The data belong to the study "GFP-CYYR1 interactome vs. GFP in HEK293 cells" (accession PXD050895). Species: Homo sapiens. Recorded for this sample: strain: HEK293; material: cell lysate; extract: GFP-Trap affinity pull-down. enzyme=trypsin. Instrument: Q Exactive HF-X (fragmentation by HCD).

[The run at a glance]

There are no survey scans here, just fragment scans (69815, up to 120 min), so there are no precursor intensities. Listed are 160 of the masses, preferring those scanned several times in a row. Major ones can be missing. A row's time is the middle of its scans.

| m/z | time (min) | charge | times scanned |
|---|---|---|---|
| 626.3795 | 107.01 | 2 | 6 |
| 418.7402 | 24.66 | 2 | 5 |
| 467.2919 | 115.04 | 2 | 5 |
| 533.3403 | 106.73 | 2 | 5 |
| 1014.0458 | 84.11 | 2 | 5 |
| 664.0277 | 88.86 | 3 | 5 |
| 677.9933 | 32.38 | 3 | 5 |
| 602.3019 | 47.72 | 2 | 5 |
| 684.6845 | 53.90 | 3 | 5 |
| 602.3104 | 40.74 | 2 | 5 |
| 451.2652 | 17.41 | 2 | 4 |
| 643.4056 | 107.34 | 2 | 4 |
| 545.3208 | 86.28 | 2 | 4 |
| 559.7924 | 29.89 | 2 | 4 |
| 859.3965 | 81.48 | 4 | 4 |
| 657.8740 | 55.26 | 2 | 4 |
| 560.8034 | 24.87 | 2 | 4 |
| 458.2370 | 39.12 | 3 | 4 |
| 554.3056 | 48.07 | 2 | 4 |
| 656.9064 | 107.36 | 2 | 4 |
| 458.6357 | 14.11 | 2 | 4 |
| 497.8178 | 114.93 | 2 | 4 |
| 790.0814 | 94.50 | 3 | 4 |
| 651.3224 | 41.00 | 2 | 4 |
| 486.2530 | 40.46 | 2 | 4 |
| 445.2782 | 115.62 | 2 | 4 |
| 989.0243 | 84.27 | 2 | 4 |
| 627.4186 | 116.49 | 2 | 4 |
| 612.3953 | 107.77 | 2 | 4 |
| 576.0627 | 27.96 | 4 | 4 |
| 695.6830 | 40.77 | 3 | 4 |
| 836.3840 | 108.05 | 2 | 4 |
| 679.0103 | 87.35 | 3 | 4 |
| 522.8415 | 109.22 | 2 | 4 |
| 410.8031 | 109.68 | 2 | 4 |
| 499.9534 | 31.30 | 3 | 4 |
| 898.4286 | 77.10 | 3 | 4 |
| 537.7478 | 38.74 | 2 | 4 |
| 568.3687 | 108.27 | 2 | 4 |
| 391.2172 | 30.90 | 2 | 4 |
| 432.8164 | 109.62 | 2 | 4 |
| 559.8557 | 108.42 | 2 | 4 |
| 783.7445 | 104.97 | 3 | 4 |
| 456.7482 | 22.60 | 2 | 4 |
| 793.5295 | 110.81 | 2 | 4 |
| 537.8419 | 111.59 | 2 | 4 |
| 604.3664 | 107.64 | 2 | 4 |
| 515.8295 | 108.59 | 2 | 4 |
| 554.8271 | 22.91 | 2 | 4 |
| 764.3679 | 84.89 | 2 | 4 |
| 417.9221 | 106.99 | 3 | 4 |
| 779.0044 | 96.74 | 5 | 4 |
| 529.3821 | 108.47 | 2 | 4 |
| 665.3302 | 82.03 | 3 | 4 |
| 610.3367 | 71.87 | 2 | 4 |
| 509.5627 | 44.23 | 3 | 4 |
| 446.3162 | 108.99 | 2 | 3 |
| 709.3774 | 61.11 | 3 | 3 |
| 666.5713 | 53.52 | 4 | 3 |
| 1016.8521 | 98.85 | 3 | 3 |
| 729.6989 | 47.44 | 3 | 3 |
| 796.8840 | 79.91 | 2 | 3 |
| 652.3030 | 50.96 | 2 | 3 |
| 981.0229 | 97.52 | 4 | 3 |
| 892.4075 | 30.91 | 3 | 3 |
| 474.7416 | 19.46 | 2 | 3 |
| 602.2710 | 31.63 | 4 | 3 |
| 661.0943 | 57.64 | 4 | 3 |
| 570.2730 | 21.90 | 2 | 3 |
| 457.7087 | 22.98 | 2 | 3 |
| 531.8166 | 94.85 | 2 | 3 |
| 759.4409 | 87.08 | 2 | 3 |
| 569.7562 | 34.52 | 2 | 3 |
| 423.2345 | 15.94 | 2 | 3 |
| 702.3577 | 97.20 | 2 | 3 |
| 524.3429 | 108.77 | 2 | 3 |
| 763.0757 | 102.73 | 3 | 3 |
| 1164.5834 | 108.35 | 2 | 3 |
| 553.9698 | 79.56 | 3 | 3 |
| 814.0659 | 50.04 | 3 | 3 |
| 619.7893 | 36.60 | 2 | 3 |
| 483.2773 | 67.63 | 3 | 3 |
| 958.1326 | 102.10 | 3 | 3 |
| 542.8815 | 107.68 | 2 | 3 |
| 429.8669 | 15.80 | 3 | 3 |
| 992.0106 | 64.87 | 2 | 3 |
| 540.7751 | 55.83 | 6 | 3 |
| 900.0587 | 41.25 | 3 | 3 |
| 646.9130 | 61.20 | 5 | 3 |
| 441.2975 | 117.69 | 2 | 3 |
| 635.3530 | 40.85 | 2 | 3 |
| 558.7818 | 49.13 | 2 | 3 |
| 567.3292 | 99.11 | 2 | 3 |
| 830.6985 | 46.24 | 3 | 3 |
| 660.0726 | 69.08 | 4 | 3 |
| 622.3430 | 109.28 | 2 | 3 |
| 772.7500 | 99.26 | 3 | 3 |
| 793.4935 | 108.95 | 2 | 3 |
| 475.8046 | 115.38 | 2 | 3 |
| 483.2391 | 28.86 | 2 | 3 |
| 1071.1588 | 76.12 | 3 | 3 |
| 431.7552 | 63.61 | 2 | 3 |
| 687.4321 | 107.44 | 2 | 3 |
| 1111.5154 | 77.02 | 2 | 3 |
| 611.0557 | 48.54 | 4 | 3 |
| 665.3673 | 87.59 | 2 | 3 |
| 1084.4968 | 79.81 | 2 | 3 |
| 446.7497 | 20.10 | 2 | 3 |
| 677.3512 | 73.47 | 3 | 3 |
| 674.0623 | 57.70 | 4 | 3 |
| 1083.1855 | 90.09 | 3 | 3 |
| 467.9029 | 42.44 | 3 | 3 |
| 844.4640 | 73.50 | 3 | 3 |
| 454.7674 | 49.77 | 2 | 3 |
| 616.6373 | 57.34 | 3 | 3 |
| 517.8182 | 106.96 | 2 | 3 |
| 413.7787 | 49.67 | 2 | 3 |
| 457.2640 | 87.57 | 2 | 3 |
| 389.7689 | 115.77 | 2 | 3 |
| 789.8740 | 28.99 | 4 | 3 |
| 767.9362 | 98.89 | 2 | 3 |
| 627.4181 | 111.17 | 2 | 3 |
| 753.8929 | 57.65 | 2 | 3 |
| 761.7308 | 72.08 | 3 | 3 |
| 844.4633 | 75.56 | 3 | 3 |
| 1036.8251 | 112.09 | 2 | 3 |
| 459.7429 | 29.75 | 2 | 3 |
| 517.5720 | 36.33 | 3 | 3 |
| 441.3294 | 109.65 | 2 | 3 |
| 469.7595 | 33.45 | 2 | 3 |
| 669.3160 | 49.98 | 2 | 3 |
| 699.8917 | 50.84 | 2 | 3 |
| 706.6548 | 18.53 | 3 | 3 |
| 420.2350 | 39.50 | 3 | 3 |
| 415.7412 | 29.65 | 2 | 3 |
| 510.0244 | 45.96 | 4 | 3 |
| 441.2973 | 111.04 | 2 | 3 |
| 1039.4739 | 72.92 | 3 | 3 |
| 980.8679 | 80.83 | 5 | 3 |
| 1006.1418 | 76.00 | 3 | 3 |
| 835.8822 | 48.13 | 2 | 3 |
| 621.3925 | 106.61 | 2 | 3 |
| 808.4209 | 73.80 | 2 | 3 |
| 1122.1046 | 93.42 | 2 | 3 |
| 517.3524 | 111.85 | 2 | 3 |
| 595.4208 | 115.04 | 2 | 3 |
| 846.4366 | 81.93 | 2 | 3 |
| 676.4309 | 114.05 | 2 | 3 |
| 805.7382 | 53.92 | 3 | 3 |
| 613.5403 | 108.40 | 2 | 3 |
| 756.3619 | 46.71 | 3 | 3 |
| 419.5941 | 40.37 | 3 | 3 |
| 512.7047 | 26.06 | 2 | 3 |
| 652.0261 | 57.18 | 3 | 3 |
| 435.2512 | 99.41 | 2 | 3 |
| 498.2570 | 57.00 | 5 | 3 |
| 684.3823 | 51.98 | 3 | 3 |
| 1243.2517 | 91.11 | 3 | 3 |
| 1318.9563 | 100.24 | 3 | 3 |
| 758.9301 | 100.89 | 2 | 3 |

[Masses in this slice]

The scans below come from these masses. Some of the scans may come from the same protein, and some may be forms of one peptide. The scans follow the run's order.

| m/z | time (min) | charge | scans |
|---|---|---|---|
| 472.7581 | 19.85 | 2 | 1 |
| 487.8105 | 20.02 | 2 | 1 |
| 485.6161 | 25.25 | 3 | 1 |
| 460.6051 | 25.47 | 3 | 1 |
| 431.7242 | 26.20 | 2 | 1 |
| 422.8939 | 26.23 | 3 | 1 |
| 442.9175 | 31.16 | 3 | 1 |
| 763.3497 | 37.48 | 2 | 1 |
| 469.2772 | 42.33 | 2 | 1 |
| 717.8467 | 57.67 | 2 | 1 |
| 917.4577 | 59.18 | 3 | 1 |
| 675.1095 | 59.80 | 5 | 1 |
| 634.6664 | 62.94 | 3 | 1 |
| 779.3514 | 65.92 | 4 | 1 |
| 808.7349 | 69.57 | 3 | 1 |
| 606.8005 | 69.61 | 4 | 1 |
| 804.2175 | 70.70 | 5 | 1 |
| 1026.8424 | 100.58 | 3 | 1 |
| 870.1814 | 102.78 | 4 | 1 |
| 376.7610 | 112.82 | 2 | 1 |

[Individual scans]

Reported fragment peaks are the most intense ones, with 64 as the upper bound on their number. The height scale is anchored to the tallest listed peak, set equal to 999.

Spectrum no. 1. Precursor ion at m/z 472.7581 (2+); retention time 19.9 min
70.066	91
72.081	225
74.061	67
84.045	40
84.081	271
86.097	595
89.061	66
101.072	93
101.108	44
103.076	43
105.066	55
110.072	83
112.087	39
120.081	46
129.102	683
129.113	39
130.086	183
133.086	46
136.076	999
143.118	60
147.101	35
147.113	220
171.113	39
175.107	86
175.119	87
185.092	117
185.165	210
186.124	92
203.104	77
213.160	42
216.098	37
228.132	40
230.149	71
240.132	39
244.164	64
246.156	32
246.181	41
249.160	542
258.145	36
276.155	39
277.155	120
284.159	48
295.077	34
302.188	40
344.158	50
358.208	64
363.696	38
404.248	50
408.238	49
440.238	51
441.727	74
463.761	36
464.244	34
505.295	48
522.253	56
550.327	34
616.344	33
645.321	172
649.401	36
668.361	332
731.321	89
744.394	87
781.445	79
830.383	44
Peaks accounted for: [(147.113, "y1 +K"), (276.155, "y2 +E"), (404.248, "y3 +K"), (505.295, "y4 +T"), (668.361, "y5 +Y"), (781.445, "y6 +L"), (277.155, "b2 +YL"), (129.102, "y1-H2O"), (130.086, "y1-NH3"), (258.145, "y2-H2O"), (249.160, "a2"), (464.244, "p-NH3(2+)"), (230.149, "internal-TK"), (522.253, "internal-YTKE"), (74.061, "imm(T)"), (84.045, "imm(E-H2O)"), (84.081, "imm(K-NH3)"), (86.097, "imm(L/I)"), (101.108, "imm(K)"), (136.076, "imm(Y)")]
Call: YLYTKEK
Match confidence: very strong
Also possible: none close

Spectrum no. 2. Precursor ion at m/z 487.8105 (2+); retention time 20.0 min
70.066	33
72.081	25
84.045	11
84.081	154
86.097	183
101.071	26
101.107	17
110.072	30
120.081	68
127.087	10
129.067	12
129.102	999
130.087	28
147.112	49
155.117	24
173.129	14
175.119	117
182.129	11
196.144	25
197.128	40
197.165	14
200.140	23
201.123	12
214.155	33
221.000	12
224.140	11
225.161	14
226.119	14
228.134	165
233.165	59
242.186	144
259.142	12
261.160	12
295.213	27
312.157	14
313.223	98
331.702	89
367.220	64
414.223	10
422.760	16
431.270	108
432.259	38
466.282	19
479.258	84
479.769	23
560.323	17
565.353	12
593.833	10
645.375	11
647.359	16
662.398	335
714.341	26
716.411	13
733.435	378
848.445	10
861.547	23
Peaks accounted for: [(175.119, "y1 +R"), (466.282, "y3 +YK"), (662.398, "y5 +PV"), (331.702, "y5(2+)"), (733.435, "y6 +A"), (367.220, "y6(2+)"), (431.270, "y7(2+) +K"), (242.186, "b2 +IK"), (313.223, "b3 +A"), (645.375, "y5-NH3"), (716.411, "y6-NH3"), (225.161, "b2-NH3"), (295.213, "b3-H2O"), (197.128, "b4-NH3(2+)"), (200.140, "internal-KA"), (70.066, "imm(P)"), (72.081, "imm(V)"), (84.081, "imm(K-NH3)"), (86.097, "imm(L/I)"), (101.107, "imm(K)")]
Call: IKAPVYKR
Match confidence: very strong
Also possible: none close

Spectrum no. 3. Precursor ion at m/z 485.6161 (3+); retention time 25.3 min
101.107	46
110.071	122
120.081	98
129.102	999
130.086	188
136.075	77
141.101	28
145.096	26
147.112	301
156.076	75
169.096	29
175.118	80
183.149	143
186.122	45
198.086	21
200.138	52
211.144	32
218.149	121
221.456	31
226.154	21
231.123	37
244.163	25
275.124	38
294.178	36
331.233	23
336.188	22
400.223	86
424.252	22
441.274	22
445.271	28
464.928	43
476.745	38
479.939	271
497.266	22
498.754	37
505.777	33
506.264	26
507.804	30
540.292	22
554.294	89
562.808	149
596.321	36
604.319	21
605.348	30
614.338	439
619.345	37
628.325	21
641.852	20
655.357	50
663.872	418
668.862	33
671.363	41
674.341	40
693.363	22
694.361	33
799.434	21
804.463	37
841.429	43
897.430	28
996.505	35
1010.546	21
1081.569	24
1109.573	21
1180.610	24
Peaks accounted for: [(147.112, "y1 +K"), (218.149, "y2 +A"), (331.233, "y3 +L"), (445.271, "y4 +N"), (671.363, "y6 +PE"), (336.188, "y6(2+)"), (614.338, "y11(2+)"), (663.872, "y12(2+) +V"), (1010.546, "b9"), (505.777, "b9(2+)"), (562.808, "b10(2+) +N"), (619.345, "b11(2+) +L"), (129.102, "y1-H2O"), (130.086, "y1-NH3"), (200.138, "y2-H2O"), (655.357, "y12-NH3(2+)"), (211.144, "b2-NH3"), (497.266, "b9-NH3(2+)"), (554.294, "b10-NH3(2+)"), (101.107, "a1"), (479.939, "p-NH3(3+)")]
Call: KVGIRETPENLAK
Match confidence: very strong
Also possible: none close

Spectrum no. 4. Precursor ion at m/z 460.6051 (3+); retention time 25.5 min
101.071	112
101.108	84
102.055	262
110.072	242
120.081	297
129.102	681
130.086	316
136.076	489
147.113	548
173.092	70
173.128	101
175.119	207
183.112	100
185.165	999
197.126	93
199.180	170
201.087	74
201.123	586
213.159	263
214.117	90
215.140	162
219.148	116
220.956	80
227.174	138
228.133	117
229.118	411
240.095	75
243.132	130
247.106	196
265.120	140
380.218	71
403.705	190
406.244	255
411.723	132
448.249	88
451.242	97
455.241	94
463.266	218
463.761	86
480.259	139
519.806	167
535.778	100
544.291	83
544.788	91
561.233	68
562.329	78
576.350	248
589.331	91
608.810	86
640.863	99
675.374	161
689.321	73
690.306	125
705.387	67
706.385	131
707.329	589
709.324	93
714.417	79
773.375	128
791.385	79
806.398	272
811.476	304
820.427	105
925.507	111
Peaks accounted for: [(147.113, "y1 +K"), (714.417, "y6"), (811.476, "y7 +P"), (406.244, "y7(2+)"), (925.507, "y8 +N"), (463.266, "y8(2+)"), (519.806, "y9(2+) +L"), (576.350, "y10(2+) +I"), (640.863, "y11(2+) +E"), (229.118, "b2 +VE"), (129.102, "y1-H2O"), (130.086, "y1-NH3"), (544.291, "b10-H2O(2+)"), (544.788, "b10-NH3(2+)"), (201.123, "a2"), (480.259, "internal-PPRE"), (101.108, "imm(K)"), (102.055, "imm(E)")]
Call: VEILNPPREGKK
Match confidence: very strong
Also possible: none close

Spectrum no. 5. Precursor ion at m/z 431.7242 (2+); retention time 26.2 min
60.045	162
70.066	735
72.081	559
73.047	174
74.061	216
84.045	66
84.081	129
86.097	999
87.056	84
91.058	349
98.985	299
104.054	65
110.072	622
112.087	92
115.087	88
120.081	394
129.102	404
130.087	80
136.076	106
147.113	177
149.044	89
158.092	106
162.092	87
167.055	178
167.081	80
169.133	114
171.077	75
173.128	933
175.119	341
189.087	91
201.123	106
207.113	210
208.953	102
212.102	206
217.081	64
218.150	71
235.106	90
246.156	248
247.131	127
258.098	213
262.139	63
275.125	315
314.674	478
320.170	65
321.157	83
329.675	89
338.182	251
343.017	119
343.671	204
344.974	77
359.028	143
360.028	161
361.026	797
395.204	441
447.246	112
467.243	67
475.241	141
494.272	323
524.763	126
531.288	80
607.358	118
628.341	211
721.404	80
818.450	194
Peaks accounted for: none
Call: no peptide assigned
Several fragments fit a peptide of similar m/z: SLHHPNIVGYR, 3+, precursor 431.57. Ions: y1 175.119, b2 201.123, b3 338.182, y3 395.204, b4 475.241, y4 494.272, y5 607.358, y6 721.404, y7 818.450

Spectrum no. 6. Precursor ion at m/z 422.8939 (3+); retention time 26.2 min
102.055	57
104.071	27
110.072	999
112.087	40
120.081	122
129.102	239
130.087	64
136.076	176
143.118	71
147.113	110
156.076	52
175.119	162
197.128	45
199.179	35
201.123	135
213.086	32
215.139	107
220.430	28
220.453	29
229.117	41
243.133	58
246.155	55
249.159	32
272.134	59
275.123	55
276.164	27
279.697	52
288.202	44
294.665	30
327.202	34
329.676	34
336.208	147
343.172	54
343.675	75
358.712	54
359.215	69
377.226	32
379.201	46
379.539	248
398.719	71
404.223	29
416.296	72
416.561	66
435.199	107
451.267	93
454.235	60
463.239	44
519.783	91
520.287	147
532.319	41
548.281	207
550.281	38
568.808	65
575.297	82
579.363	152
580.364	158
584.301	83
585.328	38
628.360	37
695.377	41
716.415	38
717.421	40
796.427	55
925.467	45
Peaks accounted for: [(175.119, "y1 +R"), (276.164, "y2 +T"), (404.223, "y3 +Q"), (532.319, "y4 +K"), (695.377, "y5 +Y"), (796.427, "y6 +T"), (398.719, "y6(2+)"), (925.467, "y7 +E"), (463.239, "y7(2+)"), (519.783, "y8(2+) +L"), (584.301, "y9(2+) +E"), (229.117, "b2 +VE"), (454.235, "y7-H2O(2+)"), (575.297, "y9-H2O(2+)"), (201.123, "a2"), (102.055, "imm(E)"), (112.087, "imm(R-NH3)"), (136.076, "imm(Y)")]
Call: VELETYKQTR
Match confidence: very strong
Also possible: none close
Probably mixed in: RDYLHYIRK, 3+, precursor 421.90. Ions: y1 147.113, b2 272.134, y3 416.296, b3 435.199, b4 548.281, y5 716.415

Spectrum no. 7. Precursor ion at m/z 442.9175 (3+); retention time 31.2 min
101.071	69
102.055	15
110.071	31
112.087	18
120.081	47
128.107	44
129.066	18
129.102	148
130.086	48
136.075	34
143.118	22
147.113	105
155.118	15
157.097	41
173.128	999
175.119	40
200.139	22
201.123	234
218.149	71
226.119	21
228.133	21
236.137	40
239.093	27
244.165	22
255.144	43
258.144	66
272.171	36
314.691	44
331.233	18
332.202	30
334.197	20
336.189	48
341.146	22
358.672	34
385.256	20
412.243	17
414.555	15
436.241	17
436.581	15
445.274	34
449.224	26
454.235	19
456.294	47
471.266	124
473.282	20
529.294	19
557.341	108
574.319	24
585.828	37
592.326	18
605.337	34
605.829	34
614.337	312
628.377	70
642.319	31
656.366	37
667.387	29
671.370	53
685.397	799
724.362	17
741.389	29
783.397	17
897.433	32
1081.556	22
Against scan 3, this peptide measures about 128.10 Da lighter. The peaks in common include scan 3's y1, y2, y3, y4, y6, y6(2+) and y11(2+).
Peaks accounted for: [(147.113, "y1 +K"), (218.149, "y2 +A"), (331.233, "y3 +L"), (445.274, "y4 +N"), (574.319, "y5 +E"), (671.370, "y6 +P"), (336.189, "y6(2+)"), (585.828, "y10(2+)"), (614.337, "y11(2+) +G"), (157.097, "b2 +VG"), (656.366, "b6"), (130.086, "y1-NH3"), (200.139, "y2-H2O"), (201.123, "y2-NH3"), (605.337, "y11-H2O(2+)"), (605.829, "y11-NH3(2+)"), (129.102, "a2"), (628.377, "a6"), (341.146, "internal-PEN"), (102.055, "imm(E)"), (112.087, "imm(R-NH3)")]
Call: VGIRETPENLAK
Match confidence: very strong
Also possible: none close

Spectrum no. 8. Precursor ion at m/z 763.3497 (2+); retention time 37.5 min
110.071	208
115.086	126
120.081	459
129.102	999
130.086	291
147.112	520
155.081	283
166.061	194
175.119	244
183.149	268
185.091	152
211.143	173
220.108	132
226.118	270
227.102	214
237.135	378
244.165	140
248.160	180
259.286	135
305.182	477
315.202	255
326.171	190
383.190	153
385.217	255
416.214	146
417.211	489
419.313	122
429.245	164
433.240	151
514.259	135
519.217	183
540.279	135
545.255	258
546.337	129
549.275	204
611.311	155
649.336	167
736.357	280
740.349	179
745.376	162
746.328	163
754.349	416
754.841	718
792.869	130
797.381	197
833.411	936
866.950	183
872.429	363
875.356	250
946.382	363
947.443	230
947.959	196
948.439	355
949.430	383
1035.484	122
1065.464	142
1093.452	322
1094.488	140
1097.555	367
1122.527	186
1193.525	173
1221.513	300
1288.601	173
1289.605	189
Peaks accounted for: [(147.112, "y1 +K"), (248.160, "y2 +T"), (305.182, "y3 +G"), (433.240, "y4 +Q"), (326.171, "y6(2+) +AF"), (385.217, "b3 +RLD"), (514.259, "b4 +E"), (875.356, "b7 +CEE"), (946.382, "b8 +A"), (1093.452, "b9 +F"), (1221.513, "b10 +Q"), (129.102, "y1-H2O"), (130.086, "y1-NH3"), (416.214, "y4-NH3"), (1065.464, "a9"), (1193.525, "a10"), (754.349, "p-H2O(2+)"), (754.841, "p-NH3(2+)"), (120.081, "imm(F)")]
Call: RLDECEEAFQGTK
Match confidence: very strong
Also possible: none close

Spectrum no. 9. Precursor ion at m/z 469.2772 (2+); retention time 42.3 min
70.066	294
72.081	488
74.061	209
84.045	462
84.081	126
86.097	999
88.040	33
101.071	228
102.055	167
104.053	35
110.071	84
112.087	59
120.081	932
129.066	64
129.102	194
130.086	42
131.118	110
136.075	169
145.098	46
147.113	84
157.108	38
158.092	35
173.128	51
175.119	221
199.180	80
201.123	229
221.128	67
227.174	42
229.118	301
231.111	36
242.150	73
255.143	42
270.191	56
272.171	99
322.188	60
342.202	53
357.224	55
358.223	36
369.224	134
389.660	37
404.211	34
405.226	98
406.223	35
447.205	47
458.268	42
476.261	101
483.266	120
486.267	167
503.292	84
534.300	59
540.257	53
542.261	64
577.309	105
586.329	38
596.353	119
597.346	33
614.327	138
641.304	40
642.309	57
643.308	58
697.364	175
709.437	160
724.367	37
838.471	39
Relative to scan 4, the neutral mass is about 442.25 Da lighter. Recurring here: that scan's b2. Shifted by that mass: that scan's y6 to 272.171 (y2 here), y7 to 369.224 (y3 here), y8 to 483.266 (y4 here).
Peaks accounted for: [(175.119, "y1 +R"), (272.171, "y2 +P"), (369.224, "y3 +P"), (483.266, "y4 +N"), (596.353, "y5 +L"), (709.437, "y6 +I"), (838.471, "y7 +E"), (229.118, "b2 +VE"), (342.202, "b3 +I"), (157.108, "y1-H2O"), (158.092, "y1-NH3"), (255.143, "y2-NH3"), (201.123, "a2"), (70.066, "imm(P)"), (72.081, "imm(V)"), (84.045, "imm(E-H2O)"), (86.097, "imm(L/I)"), (102.055, "imm(E)"), (112.087, "imm(R-NH3)")]
Call: VEILNPPR
Match confidence: very strong
Also possible: none close
Probably mixed in: RISEQFTAM(+15.99)FR, 3+, precursor 467.90. Ions: b2 270.191, y2 322.188, b3 357.224, b4 486.267, y4 540.257, b5 614.327, y5 641.304

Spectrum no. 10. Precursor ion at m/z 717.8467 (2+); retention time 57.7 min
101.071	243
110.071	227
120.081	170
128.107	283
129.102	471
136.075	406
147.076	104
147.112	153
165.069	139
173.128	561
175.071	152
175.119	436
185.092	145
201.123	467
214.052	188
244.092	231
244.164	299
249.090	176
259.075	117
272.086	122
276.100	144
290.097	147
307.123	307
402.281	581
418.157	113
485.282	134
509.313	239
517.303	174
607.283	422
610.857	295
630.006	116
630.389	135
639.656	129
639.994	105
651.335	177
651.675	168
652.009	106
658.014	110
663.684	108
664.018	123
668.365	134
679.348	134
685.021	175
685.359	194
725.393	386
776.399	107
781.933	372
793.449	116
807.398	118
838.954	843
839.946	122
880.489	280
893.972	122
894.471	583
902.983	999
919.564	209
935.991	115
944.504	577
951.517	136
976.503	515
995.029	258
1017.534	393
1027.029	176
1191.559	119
Peaks accounted for: none
Call: no reliable match

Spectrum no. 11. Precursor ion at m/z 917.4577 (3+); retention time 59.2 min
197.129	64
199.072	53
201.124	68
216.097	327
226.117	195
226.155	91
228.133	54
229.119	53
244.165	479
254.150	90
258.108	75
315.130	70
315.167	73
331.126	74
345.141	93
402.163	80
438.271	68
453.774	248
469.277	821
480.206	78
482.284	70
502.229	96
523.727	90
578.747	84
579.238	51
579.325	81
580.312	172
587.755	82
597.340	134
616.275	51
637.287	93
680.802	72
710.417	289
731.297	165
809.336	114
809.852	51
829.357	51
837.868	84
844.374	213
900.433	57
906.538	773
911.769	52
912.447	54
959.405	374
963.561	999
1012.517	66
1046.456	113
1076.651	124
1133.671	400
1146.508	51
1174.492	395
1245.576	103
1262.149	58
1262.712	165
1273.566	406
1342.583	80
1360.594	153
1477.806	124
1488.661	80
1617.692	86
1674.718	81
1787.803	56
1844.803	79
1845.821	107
Peaks accounted for: [(244.165, "y2 +PK"), (469.277, "y4 +PQ"), (597.340, "y5 +Q"), (710.417, "y6 +L"), (906.538, "y8 +PV"), (453.774, "y8(2+)"), (963.561, "y9 +G"), (482.284, "y9(2+)"), (1076.651, "y10 +L"), (1133.671, "y11 +G"), (1262.712, "y12 +E"), (1477.806, "y14 +SQ"), (502.229, "b4"), (616.275, "b5 +N"), (731.297, "b6 +D"), (844.374, "b7 +L"), (959.405, "b8 +D"), (480.206, "b8(2+)"), (1046.456, "b9 +S"), (523.727, "b9(2+)"), (1174.492, "b10 +Q"), (587.755, "b10(2+)"), (1273.566, "b11 +V"), (637.287, "b11(2+)"), (1360.594, "b12 +S"), (680.802, "b12(2+)"), (1488.661, "b13 +Q"), (1617.692, "b14 +E"), (1674.718, "b15 +G"), (837.868, "b15(2+)"), (1787.803, "b16 +L"), (1844.803, "b17 +G"), (226.155, "y2-H2O"), (580.312, "y5-NH3"), (578.747, "b10-H2O(2+)"), (579.238, "b10-NH3(2+)"), (1342.583, "b12-H2O"), (829.357, "b15-NH3(2+)"), (1245.576, "b23-NH3(2+)"), (1146.508, "a10"), (911.769, "p-NH3(3+)"), (197.129, "internal-PV"), (201.124, "internal-DL-CO"), (216.097, "internal-SQ"), (226.117, "internal-QP"), (228.133, "internal-QV"), (229.119, "internal-DL"), (254.150, "internal-GPV"), (258.108, "internal-QE"), (315.130, "internal-QEG"), (315.167, "internal-SQV"), (331.126, "internal-DSQ"), (345.141, "internal-SQE"), (402.163, "internal-SQEG"), (438.271, "internal-PVLQ"), (1845.821, "b17 isotope")]
Call: TREDNDLDSQVSQEGLGPVLQPQPK
Match confidence: very strong
Also possible: none close

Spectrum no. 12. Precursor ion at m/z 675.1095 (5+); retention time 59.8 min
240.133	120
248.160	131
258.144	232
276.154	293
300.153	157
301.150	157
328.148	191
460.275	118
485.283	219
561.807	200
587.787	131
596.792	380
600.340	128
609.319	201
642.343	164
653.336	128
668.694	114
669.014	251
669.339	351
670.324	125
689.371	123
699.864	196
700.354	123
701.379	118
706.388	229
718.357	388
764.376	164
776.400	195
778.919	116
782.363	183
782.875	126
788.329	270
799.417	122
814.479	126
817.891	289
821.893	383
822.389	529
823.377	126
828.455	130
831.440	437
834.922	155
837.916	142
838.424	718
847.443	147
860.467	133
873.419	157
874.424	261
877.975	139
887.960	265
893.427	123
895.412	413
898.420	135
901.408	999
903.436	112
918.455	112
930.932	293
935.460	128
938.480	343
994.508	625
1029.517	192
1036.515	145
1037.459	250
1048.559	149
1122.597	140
Peaks accounted for: [(276.154, "y2 +EK"), (642.343, "y11(2+)"), (699.864, "y12(2+) +D"), (764.376, "y13(2+) +E"), (821.893, "y14(2+) +D"), (895.412, "y15(2+) +M(+15.99)"), (930.932, "y16(2+) +A"), (328.148, "b3 +(+42.01)-ADV"), (669.339, "b6 +LDL"), (258.144, "y2-H2O"), (300.153, "a3"), (822.389, "y14(2+) isotope")]
Call: (+42.01)-ADVLDLHEAGGEDFAM(+15.99)DEDGDESIHKLKEK
Match confidence: strong
Also possible: none close
Probably mixed in: AMREENGLKYIEEAIEK, 3+, precursor 675.01. Ions: y4 460.275, y6 718.357, b7 788.329, y7 831.440, b8 901.408, y8 994.508, y9 1122.597

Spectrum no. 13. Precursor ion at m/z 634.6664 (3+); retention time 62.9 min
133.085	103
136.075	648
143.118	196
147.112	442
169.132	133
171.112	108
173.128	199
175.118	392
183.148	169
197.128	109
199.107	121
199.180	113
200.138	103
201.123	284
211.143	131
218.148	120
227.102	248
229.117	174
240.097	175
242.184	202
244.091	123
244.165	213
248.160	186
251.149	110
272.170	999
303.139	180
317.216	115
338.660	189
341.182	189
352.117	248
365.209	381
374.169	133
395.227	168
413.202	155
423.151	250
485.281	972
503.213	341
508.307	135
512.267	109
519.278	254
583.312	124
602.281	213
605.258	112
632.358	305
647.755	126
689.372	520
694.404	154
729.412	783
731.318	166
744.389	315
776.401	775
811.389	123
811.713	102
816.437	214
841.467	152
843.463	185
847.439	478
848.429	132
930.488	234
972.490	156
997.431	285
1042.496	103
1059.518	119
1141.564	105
Peaks accounted for: [(147.112, "y1 +K"), (218.148, "y2 +A"), (317.216, "y3 +V"), (519.278, "y5 +SD"), (632.358, "y6 +L"), (729.412, "y7 +P"), (365.209, "y7(2+)"), (816.437, "y8 +S"), (930.488, "y9 +N"), (1059.518, "y10 +E"), (242.184, "b2 +KI"), (744.389, "b6"), (843.463, "b7 +V"), (972.490, "b8 +E"), (200.138, "y2-H2O"), (201.123, "y2-NH3"), (1042.496, "y10-NH3"), (1141.564, "y11-NH3"), (374.169, "internal-PEF"), (413.202, "internal-PLSD"), (503.213, "internal-PEFE"), (512.267, "internal-PLSDV"), (602.281, "internal-PEFEV"), (731.318, "internal-PEFEVE")]
Call: KIPEFEVENSPLSDVAK
Match confidence: very strong
Also possible: none close

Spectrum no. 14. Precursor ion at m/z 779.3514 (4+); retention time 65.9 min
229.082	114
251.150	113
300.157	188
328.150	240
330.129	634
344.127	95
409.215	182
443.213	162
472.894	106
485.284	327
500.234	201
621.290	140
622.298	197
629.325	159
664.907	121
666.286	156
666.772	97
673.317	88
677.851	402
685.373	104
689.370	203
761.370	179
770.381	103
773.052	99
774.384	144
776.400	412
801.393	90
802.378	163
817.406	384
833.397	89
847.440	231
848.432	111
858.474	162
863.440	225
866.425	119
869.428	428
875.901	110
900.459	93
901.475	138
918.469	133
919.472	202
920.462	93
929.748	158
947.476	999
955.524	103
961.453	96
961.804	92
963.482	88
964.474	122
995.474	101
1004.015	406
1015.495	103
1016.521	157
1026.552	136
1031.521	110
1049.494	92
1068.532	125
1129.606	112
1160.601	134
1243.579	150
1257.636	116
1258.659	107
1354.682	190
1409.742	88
Peaks accounted for: [(1026.552, "y9"), (802.378, "y14(2+)"), (875.901, "y15(2+) +F"), (929.748, "y25(3+)"), (229.082, "b2 +(+42.01)-AD"), (328.150, "b3 +V"), (300.157, "a3")]
Call: (+42.01)-ADVLDLHEAGGEDFAM(+15.99)DEDGDESIHKLK
Match confidence: weak
Also possible: none close

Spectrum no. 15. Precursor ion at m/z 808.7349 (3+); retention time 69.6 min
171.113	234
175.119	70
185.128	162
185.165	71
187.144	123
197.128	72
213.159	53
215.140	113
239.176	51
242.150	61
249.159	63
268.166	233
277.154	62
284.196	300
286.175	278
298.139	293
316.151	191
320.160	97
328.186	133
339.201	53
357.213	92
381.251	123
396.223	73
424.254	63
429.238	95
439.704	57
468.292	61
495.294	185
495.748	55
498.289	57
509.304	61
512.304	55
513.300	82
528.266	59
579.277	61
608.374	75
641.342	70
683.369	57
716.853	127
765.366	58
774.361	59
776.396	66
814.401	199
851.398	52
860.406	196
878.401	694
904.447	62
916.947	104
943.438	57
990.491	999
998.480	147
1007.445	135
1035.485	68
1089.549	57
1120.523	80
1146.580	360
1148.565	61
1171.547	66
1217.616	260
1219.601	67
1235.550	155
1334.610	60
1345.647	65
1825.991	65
Peaks accounted for: [(904.447, "y7"), (1035.485, "y8 +M"), (1345.647, "y11 +PNV"), (716.853, "y12(2+) +S"), (774.361, "y13(2+) +D"), (860.406, "y15(2+) +TA"), (916.947, "y16(2+) +L"), (998.480, "y17(2+) +Y"), (316.151, "b3 +DSI"), (429.238, "b4 +I"), (765.366, "y13-H2O(2+)"), (851.398, "y15-H2O(2+)"), (1146.580, "y20-NH3(2+)"), (298.139, "b3-H2O"), (268.166, "internal-LTA-H2O"), (286.175, "internal-LTA")]
Call: DSIIYLTADSPNVMTTFRHDK
Match confidence: strong
Also possible: none close
Probably mixed in: AVLVDLEPGTM(+15.99)DSVR, 2+, precursor 809.41. Ions: b2 171.113, y1 175.119, b3 284.196, b5 498.289, y8 878.401, y9 1007.445, y10 1120.523, y11 1235.550

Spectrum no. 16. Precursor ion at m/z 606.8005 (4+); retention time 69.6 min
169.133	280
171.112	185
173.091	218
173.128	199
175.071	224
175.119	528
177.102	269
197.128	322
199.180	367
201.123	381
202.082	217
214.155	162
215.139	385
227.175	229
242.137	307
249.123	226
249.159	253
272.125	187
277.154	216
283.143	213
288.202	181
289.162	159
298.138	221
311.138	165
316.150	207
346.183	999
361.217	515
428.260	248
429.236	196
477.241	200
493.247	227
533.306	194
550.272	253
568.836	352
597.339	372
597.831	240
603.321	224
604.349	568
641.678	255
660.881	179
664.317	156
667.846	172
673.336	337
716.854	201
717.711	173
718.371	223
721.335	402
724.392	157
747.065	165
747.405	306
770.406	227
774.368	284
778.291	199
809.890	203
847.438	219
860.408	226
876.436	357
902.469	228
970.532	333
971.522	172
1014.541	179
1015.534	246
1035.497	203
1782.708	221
The same neutral mass as scan 15, at another charge and at about the same time. Shared peaks include that scan's b3, b4, y8, y12(2+), y13(2+) and y15(2+).
Peaks accounted for: [(1035.497, "y8"), (673.336, "y11(2+) +PNV"), (716.854, "y12(2+) +S"), (774.368, "y13(2+) +D"), (809.890, "y14(2+) +A"), (860.408, "y15(2+) +T"), (770.406, "y20(3+)"), (316.150, "b3 +DSI"), (429.236, "b4 +I"), (298.138, "b3-H2O"), (175.071, "a2")]
Call: DSIIYLTADSPNVMTTFRHDK
Match confidence: strong
Also possible: none close

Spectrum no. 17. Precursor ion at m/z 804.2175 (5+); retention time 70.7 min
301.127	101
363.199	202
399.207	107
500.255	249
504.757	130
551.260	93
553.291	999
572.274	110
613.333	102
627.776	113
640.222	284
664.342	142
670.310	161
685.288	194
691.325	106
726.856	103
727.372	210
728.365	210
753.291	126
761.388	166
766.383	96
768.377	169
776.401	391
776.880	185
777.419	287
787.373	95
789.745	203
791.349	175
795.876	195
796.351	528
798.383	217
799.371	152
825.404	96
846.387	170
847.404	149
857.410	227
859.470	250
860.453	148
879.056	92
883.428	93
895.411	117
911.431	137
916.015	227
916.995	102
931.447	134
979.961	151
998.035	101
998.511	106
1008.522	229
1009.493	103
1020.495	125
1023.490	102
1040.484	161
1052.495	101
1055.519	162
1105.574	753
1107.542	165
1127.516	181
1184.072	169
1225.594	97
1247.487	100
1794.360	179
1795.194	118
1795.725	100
Peaks accounted for: [(399.207, "y3 +HSR"), (685.288, "y6 +NGD"), (798.383, "y7 +I"), (1008.522, "y9 +PI"), (504.757, "y9(2+)"), (1105.574, "y10 +P"), (553.291, "y10(2+)"), (726.856, "y13(2+) +LSM(+15.99)"), (776.401, "y14(2+) +V"), (301.127, "b2 +HY"), (859.470, "b14(2+)"), (916.015, "b15(2+) +I"), (789.745, "b20(3+)")]
Call: HYLHIIENKPLYPVIYDSNGVVLSM(+15.99)PPIINGDHSR
Match confidence: strong
Also possible: none close

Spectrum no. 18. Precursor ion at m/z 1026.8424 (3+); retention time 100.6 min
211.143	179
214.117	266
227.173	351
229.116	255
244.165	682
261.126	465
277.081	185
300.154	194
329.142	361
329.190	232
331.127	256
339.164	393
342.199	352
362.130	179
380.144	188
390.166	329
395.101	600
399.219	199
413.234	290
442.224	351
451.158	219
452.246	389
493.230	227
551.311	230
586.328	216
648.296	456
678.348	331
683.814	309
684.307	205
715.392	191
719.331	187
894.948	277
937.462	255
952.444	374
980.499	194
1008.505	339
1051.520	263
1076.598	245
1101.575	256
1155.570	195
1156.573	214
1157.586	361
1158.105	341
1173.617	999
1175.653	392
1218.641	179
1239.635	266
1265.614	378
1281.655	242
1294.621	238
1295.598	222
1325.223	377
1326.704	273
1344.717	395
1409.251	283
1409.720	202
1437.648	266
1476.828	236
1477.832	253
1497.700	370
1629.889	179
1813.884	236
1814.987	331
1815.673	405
Peaks accounted for: [(244.165, "y2 +PK"), (1294.621, "y11"), (300.154, "b3 +ADI"), (413.234, "b4 +I"), (952.444, "b9"), (1051.520, "b10 +V"), (1295.598, "b12 +ED"), (648.296, "b12(2+)"), (683.814, "b13(2+) +A"), (1437.648, "b14 +A"), (719.331, "b14(2+)"), (715.392, "y6-H2O"), (1173.617, "y10-CH4SO")]
Call: ADIIHACDIVEDAAIAYGYNNIQM(+15.99)TLPK
Match confidence: strong
Also possible: none close

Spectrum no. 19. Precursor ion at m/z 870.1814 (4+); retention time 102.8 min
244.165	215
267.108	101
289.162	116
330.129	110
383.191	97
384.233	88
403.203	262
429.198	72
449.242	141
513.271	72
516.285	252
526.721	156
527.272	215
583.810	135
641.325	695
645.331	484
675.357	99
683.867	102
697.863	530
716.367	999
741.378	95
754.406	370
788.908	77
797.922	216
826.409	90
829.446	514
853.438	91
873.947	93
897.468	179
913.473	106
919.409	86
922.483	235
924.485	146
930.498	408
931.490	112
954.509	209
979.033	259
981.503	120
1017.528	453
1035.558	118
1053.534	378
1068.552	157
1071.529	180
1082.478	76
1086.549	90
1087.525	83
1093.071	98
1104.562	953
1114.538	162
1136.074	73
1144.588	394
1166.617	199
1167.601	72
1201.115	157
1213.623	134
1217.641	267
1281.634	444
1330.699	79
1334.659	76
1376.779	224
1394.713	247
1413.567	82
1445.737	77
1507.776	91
Peaks accounted for: [(683.867, "y12(2+)"), (741.378, "y13(2+) +D"), (797.922, "y14(2+) +L"), (930.498, "y17(2+) +PPA"), (1213.623, "y22(2+)"), (267.108, "b2 +HE"), (526.721, "b10(2+)"), (675.357, "y12-NH3(2+)"), (788.908, "y14-H2O(2+)"), (919.409, "b9-H2O")]
Call: HEADSSPRGDPESPRPPALDDAFSILDLFLGR
Match confidence: weak
Also possible: none close
Probably mixed in: GGLRPGSLDAEIDLLSSTLAELNGGR, 3+, precursor 871.13. Ions: y3 289.162, b4 384.233, y4 403.203, y5 516.285, y6 645.331, y7 716.367, y8 829.446, b10 924.485, y10 1017.528, y11 1104.562, y12 1217.641, b13 1281.634, b14 1394.713

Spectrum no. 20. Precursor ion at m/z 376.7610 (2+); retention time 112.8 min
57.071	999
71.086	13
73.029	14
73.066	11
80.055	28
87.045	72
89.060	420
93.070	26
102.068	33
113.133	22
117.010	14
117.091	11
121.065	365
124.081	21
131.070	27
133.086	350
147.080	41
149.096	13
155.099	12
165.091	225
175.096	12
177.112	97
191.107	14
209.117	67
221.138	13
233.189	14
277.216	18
Peaks accounted for: none
Call: no reliable match

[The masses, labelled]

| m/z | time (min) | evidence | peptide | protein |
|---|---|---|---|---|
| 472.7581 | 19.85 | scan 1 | YLYTKEK | TRMT10C |
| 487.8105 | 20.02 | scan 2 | IKAPVYKR | FARSB |
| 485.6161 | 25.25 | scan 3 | KVGIRETPENLAK | FARSB |
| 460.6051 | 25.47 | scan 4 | VEILNPPREGKK | UBLCP1 |
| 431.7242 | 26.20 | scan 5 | not assigned | - |
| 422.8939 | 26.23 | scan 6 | VELETYKQTR | RUFY1 |
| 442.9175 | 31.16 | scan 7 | VGIRETPENLAK | FARSB |
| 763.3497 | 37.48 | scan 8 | RLDECEEAFQGTK | PSME3 |
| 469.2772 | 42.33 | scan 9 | VEILNPPR | UBLCP1 |
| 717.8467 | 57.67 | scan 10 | not assigned | - |
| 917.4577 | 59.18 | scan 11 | TREDNDLDSQVSQEGLGPVLQPQPK | HAX1 |
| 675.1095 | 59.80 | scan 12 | (+42.01)-ADVLDLHEAGGEDFAM(+15.99)DEDGDESIHKLKEK | RBM8A |
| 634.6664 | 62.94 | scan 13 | KIPEFEVENSPLSDVAK | HAUS6 |
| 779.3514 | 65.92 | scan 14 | (+42.01)-ADVLDLHEAGGEDFAM(+15.99)DEDGDESIHKLK (uncertain) | RBM8A, if the peptide is right |
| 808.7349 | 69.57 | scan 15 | DSIIYLTADSPNVMTTFRHDK | TRMT10C |
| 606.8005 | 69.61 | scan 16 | DSIIYLTADSPNVMTTFRHDK | TRMT10C |
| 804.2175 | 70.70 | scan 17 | HYLHIIENKPLYPVIYDSNGVVLSM(+15.99)PPIINGDHSR | FARSB |
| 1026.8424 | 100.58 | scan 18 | ADIIHACDIVEDAAIAYGYNNIQM(+15.99)TLPK | FARSB |
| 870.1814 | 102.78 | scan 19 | HEADSSPRGDPESPRPPALDDAFSILDLFLGR (uncertain) | HAX1, if the peptide is right |
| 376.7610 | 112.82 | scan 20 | not assigned | - |

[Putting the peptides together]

- Scans 1, 15 and 16: 2 peptides of tRNA methyltransferase 10 homolog C (TRMT10C, Q7L0Y3). These scans cover residues 135-141 and 285-305 of its 403 residues.
- Scans 2, 3, 7, 17 and 18: 5 peptides of Phenylalanine--tRNA ligase beta subunit (FARSB, Q9NSD9). These scans cover residues 91-98, 209-243, 317-329 and 356-383 of its 589 residues.
- Scans 4 and 9: 2 peptides of Ubiquitin-like domain-containing CTD phosphatase 1 (UBLCP1, Q8WVY7). These scans cover residues 127-138 of its 318 residues.